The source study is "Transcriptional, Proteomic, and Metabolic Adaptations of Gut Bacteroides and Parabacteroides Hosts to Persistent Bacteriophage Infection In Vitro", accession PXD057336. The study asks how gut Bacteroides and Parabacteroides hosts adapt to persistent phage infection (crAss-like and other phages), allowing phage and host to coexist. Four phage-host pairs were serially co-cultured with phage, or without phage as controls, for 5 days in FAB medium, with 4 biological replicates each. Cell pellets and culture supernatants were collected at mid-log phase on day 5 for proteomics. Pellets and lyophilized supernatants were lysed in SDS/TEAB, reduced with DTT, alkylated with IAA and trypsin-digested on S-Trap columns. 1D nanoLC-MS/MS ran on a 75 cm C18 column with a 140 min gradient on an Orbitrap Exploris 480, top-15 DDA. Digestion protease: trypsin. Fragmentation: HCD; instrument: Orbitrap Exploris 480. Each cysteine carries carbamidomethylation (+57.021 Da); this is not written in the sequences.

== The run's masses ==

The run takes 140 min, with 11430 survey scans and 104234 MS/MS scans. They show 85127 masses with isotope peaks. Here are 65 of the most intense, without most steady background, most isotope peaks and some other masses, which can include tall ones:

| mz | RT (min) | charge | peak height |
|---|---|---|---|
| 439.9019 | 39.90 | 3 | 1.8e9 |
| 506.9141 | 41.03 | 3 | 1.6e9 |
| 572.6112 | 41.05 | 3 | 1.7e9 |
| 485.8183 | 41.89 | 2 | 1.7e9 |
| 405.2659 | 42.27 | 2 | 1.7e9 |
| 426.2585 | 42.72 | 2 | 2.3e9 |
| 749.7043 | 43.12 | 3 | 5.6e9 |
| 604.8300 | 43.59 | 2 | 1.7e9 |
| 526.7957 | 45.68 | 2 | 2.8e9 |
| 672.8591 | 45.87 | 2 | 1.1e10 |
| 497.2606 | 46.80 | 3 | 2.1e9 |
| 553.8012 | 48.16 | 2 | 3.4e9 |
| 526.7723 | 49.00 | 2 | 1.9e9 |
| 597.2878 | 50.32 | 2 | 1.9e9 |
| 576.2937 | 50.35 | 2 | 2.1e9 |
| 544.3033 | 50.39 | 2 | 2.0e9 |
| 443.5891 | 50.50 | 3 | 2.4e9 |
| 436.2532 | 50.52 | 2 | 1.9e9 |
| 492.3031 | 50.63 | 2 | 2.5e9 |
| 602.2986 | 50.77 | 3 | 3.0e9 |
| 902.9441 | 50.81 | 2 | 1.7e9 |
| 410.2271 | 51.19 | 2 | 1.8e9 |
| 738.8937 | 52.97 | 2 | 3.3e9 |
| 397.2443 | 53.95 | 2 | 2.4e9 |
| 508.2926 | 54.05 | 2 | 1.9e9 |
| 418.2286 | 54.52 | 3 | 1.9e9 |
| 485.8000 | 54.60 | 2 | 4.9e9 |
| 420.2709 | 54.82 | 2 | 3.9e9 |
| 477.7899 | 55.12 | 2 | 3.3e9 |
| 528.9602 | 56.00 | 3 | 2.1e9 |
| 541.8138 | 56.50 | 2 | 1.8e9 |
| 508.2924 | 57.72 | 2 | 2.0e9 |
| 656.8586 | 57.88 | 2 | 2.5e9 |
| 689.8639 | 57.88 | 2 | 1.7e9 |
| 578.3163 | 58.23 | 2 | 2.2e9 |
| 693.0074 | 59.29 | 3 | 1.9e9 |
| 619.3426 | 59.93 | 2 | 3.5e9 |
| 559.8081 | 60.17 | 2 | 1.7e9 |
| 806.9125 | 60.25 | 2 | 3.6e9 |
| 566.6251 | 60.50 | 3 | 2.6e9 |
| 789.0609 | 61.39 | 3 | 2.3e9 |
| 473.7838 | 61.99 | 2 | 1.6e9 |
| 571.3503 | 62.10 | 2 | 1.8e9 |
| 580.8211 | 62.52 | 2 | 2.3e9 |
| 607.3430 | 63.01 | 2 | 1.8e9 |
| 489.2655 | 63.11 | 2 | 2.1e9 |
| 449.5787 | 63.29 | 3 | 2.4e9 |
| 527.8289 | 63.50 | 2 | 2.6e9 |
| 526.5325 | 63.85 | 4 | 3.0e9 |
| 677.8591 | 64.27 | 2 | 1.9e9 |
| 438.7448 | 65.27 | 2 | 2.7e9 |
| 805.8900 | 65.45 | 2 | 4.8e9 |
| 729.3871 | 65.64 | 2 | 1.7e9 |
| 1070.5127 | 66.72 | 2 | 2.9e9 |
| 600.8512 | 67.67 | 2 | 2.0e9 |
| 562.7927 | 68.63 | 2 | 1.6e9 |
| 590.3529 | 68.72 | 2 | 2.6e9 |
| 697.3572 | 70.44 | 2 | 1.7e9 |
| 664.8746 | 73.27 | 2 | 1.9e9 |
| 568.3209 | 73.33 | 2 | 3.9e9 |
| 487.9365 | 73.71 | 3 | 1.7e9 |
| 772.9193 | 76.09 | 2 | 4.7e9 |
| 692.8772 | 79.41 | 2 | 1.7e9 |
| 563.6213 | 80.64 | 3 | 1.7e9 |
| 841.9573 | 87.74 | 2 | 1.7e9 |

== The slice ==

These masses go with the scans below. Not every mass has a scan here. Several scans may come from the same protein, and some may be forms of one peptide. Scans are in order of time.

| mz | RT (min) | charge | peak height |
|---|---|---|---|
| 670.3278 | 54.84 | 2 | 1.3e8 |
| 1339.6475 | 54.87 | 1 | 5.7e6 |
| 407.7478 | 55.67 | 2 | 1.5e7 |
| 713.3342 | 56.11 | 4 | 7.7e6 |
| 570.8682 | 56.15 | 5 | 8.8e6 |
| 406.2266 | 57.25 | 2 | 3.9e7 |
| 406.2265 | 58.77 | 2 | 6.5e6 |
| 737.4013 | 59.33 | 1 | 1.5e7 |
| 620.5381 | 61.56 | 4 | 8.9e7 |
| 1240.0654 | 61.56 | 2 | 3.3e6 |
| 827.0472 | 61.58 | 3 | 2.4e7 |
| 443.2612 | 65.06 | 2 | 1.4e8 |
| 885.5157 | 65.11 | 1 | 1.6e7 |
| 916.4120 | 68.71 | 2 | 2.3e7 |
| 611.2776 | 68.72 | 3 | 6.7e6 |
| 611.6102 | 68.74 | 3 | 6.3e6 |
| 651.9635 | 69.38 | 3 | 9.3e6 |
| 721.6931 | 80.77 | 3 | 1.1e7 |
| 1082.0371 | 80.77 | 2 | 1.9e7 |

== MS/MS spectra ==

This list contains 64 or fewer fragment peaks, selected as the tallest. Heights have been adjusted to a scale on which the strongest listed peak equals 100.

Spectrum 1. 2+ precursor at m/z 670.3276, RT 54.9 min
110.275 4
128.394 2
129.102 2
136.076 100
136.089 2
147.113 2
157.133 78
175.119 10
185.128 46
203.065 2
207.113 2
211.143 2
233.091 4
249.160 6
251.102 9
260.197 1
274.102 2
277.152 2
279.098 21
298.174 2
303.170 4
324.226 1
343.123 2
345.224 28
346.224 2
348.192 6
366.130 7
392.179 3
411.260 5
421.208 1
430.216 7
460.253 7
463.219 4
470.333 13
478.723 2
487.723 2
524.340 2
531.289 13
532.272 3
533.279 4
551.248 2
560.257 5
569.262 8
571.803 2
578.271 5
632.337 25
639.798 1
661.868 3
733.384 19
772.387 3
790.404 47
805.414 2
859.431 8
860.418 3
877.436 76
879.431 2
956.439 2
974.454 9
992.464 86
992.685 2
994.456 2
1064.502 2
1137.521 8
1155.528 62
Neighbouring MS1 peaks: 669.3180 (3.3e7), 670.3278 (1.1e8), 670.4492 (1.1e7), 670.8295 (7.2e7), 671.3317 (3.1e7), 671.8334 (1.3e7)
Fragment ions:
ion	m/z
y1	175.119
y3	345.224
y4	460.253
y5	531.289
y6	632.337
y7	733.384
y8	790.404
y9	877.436
y10	992.464
y11	1155.528
y11²⁺	578.271
b2	185.128
b3	348.192
b4	463.219
y8-H2O	772.387
y9-H2O	859.431
y9-NH3	860.418
y9-H2O²⁺	430.216
y10-H2O	974.454
y11-H2O	1137.521
y11-H2O²⁺	569.262
a2	157.133
int. DS	203.065
int. LY-CO	249.160
int. YD-CO	251.102
int. LY	277.152
int. YD	279.098
int. YDS	366.130
int. LYD	392.179
imm. Y	136.076
Proposed sequence: ALYDSGTTADGLR
Assignment confidence: confident, 99%

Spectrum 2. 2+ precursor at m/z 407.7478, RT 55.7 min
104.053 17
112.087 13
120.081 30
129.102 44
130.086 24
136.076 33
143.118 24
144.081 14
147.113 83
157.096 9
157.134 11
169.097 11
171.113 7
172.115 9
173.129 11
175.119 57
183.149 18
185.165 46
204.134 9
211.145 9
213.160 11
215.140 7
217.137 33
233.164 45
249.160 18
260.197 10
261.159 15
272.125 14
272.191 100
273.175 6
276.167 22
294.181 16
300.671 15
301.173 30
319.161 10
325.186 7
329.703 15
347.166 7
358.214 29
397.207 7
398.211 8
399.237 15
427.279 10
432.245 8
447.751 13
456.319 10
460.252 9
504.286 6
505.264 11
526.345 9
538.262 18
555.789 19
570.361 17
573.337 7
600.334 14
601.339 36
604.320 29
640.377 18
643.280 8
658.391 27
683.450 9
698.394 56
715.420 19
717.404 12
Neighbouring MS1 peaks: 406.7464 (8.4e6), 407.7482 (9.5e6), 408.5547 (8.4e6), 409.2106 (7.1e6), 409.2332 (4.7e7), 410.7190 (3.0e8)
Fragment ions:
ion	m/z
y1	175.119
y4²⁺	272.191
y5²⁺	329.703
y6	715.420
y6²⁺	358.214
b2	157.096
b3	272.125
b6	640.377
y3-NH3	427.279
y4-NH3	526.345
y6-NH3	698.394
a2	129.102
parent-NH3²⁺	399.237
imm. R-NH3	112.087
Proposed sequence: VGDVLRR
Assignment confidence: fairly confident, 85%
Alternative assignments: something else (doubtful, 15%)

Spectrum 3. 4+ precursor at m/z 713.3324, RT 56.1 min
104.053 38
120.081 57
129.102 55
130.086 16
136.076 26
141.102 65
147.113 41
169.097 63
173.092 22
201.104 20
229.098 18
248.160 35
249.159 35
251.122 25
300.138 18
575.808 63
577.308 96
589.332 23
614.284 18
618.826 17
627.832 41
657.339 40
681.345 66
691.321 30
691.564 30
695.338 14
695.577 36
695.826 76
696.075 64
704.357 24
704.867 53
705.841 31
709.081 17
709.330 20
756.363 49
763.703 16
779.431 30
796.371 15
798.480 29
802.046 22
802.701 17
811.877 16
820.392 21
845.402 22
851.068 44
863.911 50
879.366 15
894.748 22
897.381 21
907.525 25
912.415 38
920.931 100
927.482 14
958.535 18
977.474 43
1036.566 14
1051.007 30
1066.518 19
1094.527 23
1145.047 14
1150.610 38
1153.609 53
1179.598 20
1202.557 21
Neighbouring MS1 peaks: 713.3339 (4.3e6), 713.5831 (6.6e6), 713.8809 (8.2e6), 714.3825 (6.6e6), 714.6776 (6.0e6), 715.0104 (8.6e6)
Fragment ions:
ion	m/z
y1	147.113
y5	589.332
y6	704.357
y12²⁺	705.841
y13²⁺	756.363
y14²⁺	820.392
y15²⁺	863.911
y16²⁺	920.931
y16³⁺	614.284
y17²⁺	977.474
y18²⁺	1051.007
y19²⁺	1094.527
y20²⁺	1145.047
y20³⁺	763.703
y21²⁺	1202.557
y21³⁺	802.046
y22³⁺	851.068
y23³⁺	894.748
y24⁴⁺	695.577
b2	169.097
b3	300.138
b8	897.381
y1-H2O	129.102
y1-NH3	130.086
y14-NH3²⁺	811.877
y16-NH3²⁺	912.415
b8-H2O	879.366
a2	141.102
parent-NH3⁴⁺	709.081
imm. M	104.053
imm. F	120.081
y24⁴⁺ M+1	695.826
y24⁴⁺ M+2	696.075
parent-NH3⁴⁺ M+1	709.330
Proposed sequence: APMFDTSFINSQTSHDRNPDAKNEK
Assignment confidence: confident, 99%
Likely co-fragmented peptide: LYNEKEFAALTK, 2+, precursor 713.88. Ions: y2 248.160, y7 779.431, y8 907.525, y9 1036.566, b9 1066.518, y10 1150.610, b10 1179.598

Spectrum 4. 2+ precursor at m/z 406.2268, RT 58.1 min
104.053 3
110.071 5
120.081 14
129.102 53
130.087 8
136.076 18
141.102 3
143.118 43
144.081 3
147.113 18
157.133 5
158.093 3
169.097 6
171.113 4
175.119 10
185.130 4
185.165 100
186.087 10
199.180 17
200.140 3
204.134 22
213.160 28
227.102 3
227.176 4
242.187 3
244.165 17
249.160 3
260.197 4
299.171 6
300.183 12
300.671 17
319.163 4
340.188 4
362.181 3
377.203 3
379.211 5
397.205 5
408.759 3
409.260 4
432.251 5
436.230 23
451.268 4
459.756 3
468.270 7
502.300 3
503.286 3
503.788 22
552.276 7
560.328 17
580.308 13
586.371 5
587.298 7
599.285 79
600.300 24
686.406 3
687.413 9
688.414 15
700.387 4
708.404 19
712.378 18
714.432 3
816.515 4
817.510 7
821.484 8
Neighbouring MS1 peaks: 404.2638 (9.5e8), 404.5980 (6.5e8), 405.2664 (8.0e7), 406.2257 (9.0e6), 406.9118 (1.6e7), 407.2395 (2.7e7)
Fragment ions:
ion	m/z
y1	175.119
y3	379.211
y4	436.230
y6	712.378
b2	213.160
b5	580.308
y1-NH3	158.093
y3-NH3	362.181
a2	185.165
imm. F	120.081
imm. Y	136.076
Proposed sequence: VLYGFGR
Assignment confidence: confident, 99%

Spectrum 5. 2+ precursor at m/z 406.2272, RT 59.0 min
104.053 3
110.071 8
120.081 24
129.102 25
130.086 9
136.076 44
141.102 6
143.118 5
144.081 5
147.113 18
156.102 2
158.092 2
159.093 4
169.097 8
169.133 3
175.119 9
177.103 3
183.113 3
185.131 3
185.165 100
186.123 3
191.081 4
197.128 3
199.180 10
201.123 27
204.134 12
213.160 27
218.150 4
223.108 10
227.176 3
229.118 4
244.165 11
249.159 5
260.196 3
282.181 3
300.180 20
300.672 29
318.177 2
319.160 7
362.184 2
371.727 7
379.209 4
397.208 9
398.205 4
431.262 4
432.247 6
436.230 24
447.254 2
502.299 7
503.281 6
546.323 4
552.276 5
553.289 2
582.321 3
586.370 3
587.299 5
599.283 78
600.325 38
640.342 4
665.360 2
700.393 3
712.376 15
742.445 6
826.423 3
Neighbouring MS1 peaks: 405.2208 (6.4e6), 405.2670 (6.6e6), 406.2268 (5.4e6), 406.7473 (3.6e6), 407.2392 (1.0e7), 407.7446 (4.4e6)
The same precursor as scan 4. Shared peaks include scan 4's b2, y1, y3, y4 and y6.
Fragment ions:
ion	m/z
y1	175.119
y3	379.209
y4	436.230
y6	712.376
b2	213.160
y1-NH3	158.092
y3-NH3	362.184
a2	185.165
imm. F	120.081
imm. Y	136.076
Proposed sequence: VLYGFGR
Assignment confidence: confident, 98%

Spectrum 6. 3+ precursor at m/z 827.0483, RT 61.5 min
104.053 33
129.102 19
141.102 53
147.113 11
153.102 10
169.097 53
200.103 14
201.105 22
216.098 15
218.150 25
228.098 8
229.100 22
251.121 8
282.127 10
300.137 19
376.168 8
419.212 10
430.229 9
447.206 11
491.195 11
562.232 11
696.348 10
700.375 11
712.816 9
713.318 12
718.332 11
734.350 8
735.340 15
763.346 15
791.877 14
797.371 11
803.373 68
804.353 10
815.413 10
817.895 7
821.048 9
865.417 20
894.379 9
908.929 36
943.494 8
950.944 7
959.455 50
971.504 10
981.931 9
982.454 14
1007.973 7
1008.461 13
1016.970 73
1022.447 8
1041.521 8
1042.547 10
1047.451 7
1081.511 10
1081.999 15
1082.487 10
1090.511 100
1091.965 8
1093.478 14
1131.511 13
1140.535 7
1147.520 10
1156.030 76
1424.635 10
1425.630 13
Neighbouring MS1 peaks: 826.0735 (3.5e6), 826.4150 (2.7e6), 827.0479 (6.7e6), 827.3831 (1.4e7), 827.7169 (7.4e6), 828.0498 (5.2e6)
Relative to scan 3, this peptide measures about 371.18 Da lighter. Shared peaks include that scan's b2, b3 and y1. Shifted by that mass, divided by the ion's charge: that scan's y5 to 218.150 (y2 here), y16²⁺ to 735.340 (y13²⁺ here), y17²⁺ to 791.877 (y14²⁺ here), y18²⁺ to 865.417 (y15²⁺ here), y19²⁺ to 908.929 (y16²⁺ here).
Fragment ions:
ion	m/z
y1	147.113
y2	218.150
y4	430.229
y6	700.375
y10	1140.535
y13²⁺	735.340
y14²⁺	791.877
y15²⁺	865.417
y16²⁺	908.929
y17²⁺	959.455
y18²⁺	1016.970
y19²⁺	1090.511
y20²⁺	1156.030
y21³⁺	803.373
b2	169.097
b3	300.137
b4	447.206
b5	562.232
y1-H2O	129.102
y17-NH3²⁺	950.944
y18-H2O²⁺	1007.973
y18-NH3²⁺	1008.461
y19-NH3²⁺	1081.999
y20-NH3²⁺	1147.520
b3-H2O	282.127
a2	141.102
a4	419.212
parent-H2O³⁺	821.048
int. PM-CO	201.105
int. SQ	216.098
int. PM	229.100
int. PMF	376.168
int. PMFD	491.195
imm. M	104.053
Proposed sequence: APMFDTSFINSQTSHDRNPDAK
Assignment confidence: confident, 99%

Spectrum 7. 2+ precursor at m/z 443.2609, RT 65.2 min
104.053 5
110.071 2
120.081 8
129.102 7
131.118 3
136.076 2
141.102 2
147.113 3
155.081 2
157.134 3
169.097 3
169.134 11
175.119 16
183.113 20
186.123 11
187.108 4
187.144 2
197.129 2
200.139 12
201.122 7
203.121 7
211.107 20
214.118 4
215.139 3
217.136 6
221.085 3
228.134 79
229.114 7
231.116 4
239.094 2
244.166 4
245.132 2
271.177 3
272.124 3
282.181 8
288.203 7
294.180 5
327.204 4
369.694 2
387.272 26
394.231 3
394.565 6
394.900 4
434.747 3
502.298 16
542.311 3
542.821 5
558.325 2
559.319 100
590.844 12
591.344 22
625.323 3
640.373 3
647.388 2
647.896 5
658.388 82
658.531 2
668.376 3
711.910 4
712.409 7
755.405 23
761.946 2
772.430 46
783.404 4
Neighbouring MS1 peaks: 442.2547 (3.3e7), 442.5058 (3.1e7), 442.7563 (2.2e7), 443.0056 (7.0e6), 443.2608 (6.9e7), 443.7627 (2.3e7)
Fragment ions:
ion	m/z
y1	175.119
y2	288.203
y3	387.272
y4	502.298
y5	559.319
y6	658.388
y7	772.430
b2	228.134
b3	327.204
y2-NH3	271.177
y6-H2O	640.373
y7-NH3	755.405
b2-NH3	211.107
a2	200.139
parent-NH3²⁺	434.747
int. NV-CO	186.123
int. NV	214.118
int. VGD	272.124
Proposed sequence: LNVGDVLR
Assignment confidence: confident, 99%

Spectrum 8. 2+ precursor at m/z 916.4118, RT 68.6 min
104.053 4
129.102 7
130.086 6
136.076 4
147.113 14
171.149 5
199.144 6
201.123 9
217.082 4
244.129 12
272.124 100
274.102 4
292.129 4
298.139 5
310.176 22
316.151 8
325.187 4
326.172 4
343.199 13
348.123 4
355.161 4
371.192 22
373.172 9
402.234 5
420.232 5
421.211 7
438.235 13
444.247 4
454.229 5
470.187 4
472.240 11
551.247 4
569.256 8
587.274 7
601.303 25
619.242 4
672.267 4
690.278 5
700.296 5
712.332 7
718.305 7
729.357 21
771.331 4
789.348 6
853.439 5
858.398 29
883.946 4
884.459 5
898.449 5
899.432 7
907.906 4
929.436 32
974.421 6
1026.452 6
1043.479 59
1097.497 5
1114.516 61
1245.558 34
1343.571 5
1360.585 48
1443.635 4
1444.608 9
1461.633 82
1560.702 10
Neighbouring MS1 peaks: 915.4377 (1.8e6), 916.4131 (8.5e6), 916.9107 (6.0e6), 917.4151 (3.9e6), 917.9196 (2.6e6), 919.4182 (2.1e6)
Fragment ions:
ion	m/z
y1	147.113
y2	310.176
y3	438.235
y4	601.303
y5	729.357
y6	858.398
y7	929.436
y8	1043.479
y9	1114.516
y10	1245.558
y11	1360.585
y12	1461.633
y13	1560.702
b3	272.124
b4	371.192
b5	472.240
b7	718.305
b8	789.348
b10	974.421
y1-H2O	129.102
y1-NH3	130.086
y3-NH3	421.211
y5-NH3	712.332
y8-NH3	1026.452
y9-NH3	1097.497
y12-NH3	1444.608
b5-H2O	454.229
b6-H2O	569.256
b7-H2O	700.296
b8-H2O	771.331
a3	244.129
a4	343.199
a5	444.247
parent-NH3²⁺	907.906
int. VV-CO	171.149
int. VV	199.144
int. VT	201.123
int. TD	217.082
int. QY	292.129
int. VTD-H2O	298.139
int. VTD	316.151
int. TDM	348.123
imm. M	104.053
imm. Y	136.076
Proposed sequence: GDVVTDMANAEQYQYK
Assignment confidence: confident, 99%

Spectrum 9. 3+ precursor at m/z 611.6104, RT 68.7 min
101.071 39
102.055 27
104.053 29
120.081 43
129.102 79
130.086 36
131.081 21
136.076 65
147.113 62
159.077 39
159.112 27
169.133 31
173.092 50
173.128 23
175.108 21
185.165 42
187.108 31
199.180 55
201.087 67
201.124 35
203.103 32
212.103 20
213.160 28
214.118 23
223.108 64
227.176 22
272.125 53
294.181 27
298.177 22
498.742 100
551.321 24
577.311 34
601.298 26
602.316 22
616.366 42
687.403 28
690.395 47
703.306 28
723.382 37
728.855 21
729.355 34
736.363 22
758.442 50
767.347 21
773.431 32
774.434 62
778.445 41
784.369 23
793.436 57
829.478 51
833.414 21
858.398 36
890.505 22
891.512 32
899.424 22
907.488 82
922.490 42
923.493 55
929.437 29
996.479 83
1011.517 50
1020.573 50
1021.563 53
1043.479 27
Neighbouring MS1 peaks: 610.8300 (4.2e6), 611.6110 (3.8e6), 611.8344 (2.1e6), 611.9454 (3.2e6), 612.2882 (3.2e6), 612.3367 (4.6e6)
Fragment ions:
ion	m/z
y1	147.113
y4	601.298
y5	729.355
y6	858.398
y7	929.437
y8	1043.479
b3	272.125
y1-H2O	129.102
y1-NH3	130.086
imm. Q	101.071
imm. E	102.055
imm. M	104.053
imm. Y	136.076
Proposed sequence: GDVVTDMANAEQYQYK with an M+1 precursor
Assignment confidence: fairly confident, 90%

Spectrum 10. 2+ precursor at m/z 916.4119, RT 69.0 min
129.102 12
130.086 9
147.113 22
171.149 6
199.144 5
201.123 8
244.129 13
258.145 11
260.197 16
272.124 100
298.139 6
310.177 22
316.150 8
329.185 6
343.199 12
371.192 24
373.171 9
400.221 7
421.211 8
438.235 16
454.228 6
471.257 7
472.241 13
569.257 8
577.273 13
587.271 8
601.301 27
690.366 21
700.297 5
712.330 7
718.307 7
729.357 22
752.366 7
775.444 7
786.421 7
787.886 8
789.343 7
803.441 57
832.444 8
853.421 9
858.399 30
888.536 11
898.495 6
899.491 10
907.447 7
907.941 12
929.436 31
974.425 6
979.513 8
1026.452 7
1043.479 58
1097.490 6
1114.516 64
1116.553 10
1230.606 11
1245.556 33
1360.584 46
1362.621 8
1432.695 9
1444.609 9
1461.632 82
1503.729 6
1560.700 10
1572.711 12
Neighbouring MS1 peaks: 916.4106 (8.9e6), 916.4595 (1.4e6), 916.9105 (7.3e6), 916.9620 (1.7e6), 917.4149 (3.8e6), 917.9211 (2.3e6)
The same precursor as scan 8 and at about the same time. Shared peaks include scan 8's y6, y7, y8, y9, y10, y11, y12 and y13.
Fragment ions:
ion	m/z
y1	147.113
y2	310.177
y3	438.235
y4	601.301
y5	729.357
y6	858.399
y7	929.436
y8	1043.479
y9	1114.516
y10	1245.556
y11	1360.584
y12	1461.632
y13	1560.700
b3	272.124
b4	371.192
b5	472.241
b6	587.271
b7	718.307
b8	789.343
b10	974.425
y1-H2O	129.102
y1-NH3	130.086
y3-NH3	421.211
y5-NH3	712.330
y8-NH3	1026.452
y9-NH3	1097.490
y12-NH3	1444.609
b5-H2O	454.228
b6-H2O	569.257
b7-H2O	700.297
a3	244.129
a4	343.199
int. VV-CO	171.149
int. VV	199.144
int. VT	201.123
int. VTD-H2O	298.139
int. VTD	316.150
Proposed sequence: GDVVTDMANAEQYQYK
Assignment confidence: confident, 99%

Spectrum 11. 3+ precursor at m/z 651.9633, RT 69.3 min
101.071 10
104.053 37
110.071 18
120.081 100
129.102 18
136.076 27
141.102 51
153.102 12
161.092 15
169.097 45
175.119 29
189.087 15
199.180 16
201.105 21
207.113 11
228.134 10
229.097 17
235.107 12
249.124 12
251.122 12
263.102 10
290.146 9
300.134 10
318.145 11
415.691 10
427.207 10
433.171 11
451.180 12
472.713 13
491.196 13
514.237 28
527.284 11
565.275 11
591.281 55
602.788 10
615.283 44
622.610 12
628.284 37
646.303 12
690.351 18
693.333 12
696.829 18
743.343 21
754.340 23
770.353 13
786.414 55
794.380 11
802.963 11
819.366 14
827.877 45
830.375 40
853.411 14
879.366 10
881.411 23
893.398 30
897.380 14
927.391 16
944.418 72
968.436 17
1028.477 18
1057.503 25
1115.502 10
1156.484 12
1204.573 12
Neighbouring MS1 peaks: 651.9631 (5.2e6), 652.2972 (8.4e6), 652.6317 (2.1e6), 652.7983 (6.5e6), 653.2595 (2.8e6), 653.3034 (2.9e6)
Compared with scan 6, the neutral mass is about 525.26 Da lighter. Recurring here: scan 6's b2 and b3. Moved by the same mass, divided by the ion's charge: scan 6's y6 to 175.119 (y1 here), y10 to 615.283 (y5 here), y13²⁺ to 472.713 (y8²⁺ here), y15²⁺ to 602.788 (y10²⁺ here), y16²⁺ to 646.303 (y11²⁺ here).
Fragment ions:
ion	m/z
y1	175.119
y2	290.146
y3	427.207
y4	514.237
y5	615.283
y6	743.343
y7	830.375
y7²⁺	415.691
y8	944.418
y8²⁺	472.713
y9	1057.503
y10	1204.573
y10²⁺	602.788
y11²⁺	646.303
y12²⁺	696.829
y13²⁺	754.340
y14²⁺	827.877
y15²⁺	893.398
y16³⁺	628.284
b2	169.097
b3	300.134
b8	897.380
y8-NH3	927.391
y14-NH3²⁺	819.366
b8-H2O	879.366
a2	141.102
int. TS-CO	161.092
int. TS	189.087
int. SF-CO	207.113
int. IN	228.134
int. SF	235.107
int. FD	263.102
int. FDTS	451.180
int. PMFD	491.196
imm. Q	101.071
imm. M	104.053
imm. H	110.071
imm. F	120.081
Proposed sequence: APMFDTSFINSQTSHDR
Assignment confidence: confident, 99%

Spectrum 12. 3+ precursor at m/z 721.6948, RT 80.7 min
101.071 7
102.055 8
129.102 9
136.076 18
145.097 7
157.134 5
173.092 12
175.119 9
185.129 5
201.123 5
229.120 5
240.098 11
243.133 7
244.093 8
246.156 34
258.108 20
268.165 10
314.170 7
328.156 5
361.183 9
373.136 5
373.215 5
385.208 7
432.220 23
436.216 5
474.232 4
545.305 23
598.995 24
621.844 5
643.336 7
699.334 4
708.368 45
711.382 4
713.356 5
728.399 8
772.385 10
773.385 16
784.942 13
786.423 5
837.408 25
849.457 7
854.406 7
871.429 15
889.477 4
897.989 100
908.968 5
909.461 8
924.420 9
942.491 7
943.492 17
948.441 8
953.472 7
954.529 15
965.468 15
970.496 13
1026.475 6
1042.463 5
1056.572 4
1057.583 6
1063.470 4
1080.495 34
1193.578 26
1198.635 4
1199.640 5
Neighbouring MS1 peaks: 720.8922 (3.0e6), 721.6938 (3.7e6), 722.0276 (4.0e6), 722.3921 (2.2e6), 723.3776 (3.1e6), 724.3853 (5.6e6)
Fragment ions:
ion	m/z
y1	175.119
y2	246.156
y3	361.183
y4	432.220
y5	545.305
y6	708.368
y7	837.408
y8	965.468
y9	1080.495
y10	1193.578
b2	173.092
b7	643.336
b9	871.429
b10	970.496
y8-NH3	948.441
y8-H2O²⁺	474.232
y9-NH3	1063.470
b3-H2O	268.165
b9-NH3	854.406
b10-NH3	953.472
a2	145.097
int. IA-CO	157.134
int. IA	185.129
int. LS	201.123
int. LD	229.120
int. QE-H2O	240.098
int. DQ	244.093
int. QE	258.108
int. DQE	373.136
imm. Q	101.071
imm. E	102.055
imm. Y	136.076
Proposed sequence: ATLSGNVNNVLDQEYIADAR
Assignment confidence: confident, 99%
Likely co-fragmented peptide: LEAAIGIPEEELR, 2+, precursor 720.39. Ions: b2 243.133, b3 314.170, b4 385.208, y6 772.385, y8 942.491

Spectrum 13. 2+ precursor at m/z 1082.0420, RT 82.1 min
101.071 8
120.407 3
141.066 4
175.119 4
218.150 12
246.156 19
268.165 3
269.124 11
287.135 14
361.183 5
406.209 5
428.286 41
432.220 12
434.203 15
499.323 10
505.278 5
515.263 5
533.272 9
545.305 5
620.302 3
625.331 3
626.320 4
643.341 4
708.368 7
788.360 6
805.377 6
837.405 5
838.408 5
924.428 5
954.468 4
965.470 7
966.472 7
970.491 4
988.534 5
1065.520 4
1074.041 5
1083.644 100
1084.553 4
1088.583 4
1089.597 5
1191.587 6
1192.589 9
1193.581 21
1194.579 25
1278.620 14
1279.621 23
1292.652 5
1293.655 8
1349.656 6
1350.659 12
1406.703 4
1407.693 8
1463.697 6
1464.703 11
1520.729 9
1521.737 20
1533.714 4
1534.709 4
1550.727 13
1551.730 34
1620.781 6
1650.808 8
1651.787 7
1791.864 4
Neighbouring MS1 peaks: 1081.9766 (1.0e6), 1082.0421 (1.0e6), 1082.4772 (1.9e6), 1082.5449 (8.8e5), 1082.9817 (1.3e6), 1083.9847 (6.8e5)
The same neutral mass as scan 12, at another charge. The peaks in common include that scan's y2, y3, y4, y5, y6, y7, y8 and y10.
Fragment ions:
ion	m/z
y1	175.119
y2	246.156
y3	361.183
y4	432.220
y5	545.305
y6	708.368
y7	837.405
y8	965.470
y10	1193.581
y11	1292.652
y12	1406.703
y13	1520.729
b7	643.341
b10	970.491
b3-H2O	268.165
b7-H2O	625.331
b7-NH3	626.320
imm. Q	101.071
y7 M+1	838.408
y8 M+1	966.472
y10 M+1	1194.579
Proposed sequence: ATLSGNVNNVLDQEYIADAR
Assignment confidence: confident, 99%

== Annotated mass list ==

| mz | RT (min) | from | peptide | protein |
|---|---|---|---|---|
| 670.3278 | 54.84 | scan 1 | ALYDSGTTADGLR | TonB-dependent receptor (A0A3E4KRE7) |
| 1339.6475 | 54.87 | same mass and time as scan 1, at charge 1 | ALYDSGTTADGLR | TonB-dependent receptor (A0A3E4KRE7) |
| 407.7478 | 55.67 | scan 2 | VGDVLRR | TonB-dependent receptor (A0A3E4KRE7) |
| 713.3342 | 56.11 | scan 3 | APMFDTSFINSQTSHDRNPDAKNEK | TonB-dependent receptor (A0A3E4KRE7) |
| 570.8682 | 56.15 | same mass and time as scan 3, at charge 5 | APMFDTSFINSQTSHDRNPDAKNEK | TonB-dependent receptor (A0A3E4KRE7) |
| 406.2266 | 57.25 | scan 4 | VLYGFGR | TonB-dependent receptor (A0A3E4KRE7) |
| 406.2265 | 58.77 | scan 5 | VLYGFGR | TonB-dependent receptor (A0A3E4KRE7) |
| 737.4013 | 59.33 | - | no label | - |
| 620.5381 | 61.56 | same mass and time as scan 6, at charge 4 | APMFDTSFINSQTSHDRNPDAK | TonB-dependent receptor (A0A3E4KRE7) |
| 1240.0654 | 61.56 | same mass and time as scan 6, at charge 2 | APMFDTSFINSQTSHDRNPDAK | TonB-dependent receptor (A0A3E4KRE7) |
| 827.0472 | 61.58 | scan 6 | APMFDTSFINSQTSHDRNPDAK | TonB-dependent receptor (A0A3E4KRE7) |
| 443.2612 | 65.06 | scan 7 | LNVGDVLR | TonB-dependent receptor (A0A3E4KRE7) |
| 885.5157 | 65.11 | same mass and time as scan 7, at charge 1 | LNVGDVLR | TonB-dependent receptor (A0A3E4KRE7) |
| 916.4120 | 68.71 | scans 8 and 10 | GDVVTDMANAEQYQYK | TonB-dependent receptor (A0A3E4KRE7) |
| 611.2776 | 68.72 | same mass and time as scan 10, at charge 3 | GDVVTDMANAEQYQYK | TonB-dependent receptor (A0A3E4KRE7) |
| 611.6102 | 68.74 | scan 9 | GDVVTDMANAEQYQYK with an M+1 precursor | TonB-dependent receptor (A0A3E4KRE7) |
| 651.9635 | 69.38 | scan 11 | APMFDTSFINSQTSHDR | TonB-dependent receptor (A0A3E4KRE7) |
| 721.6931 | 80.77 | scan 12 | ATLSGNVNNVLDQEYIADAR | TonB-dependent receptor (A0A3E4KRE7) |
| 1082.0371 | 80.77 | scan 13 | ATLSGNVNNVLDQEYIADAR | TonB-dependent receptor (A0A3E4KRE7) |

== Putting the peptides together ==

- Scans 1, 2, 3, 4, 5, 6, 7, 8, 9, 10, 11, 12 and 13: 9 peptides of TonB-dependent receptor (DWX27_23840, A0A3E4KRE7, Bacteroides intestinalis). These scans cover residues 531-539, 623-647, 677-689, 750-765, 851-870 and 883-889 of its 899 residues.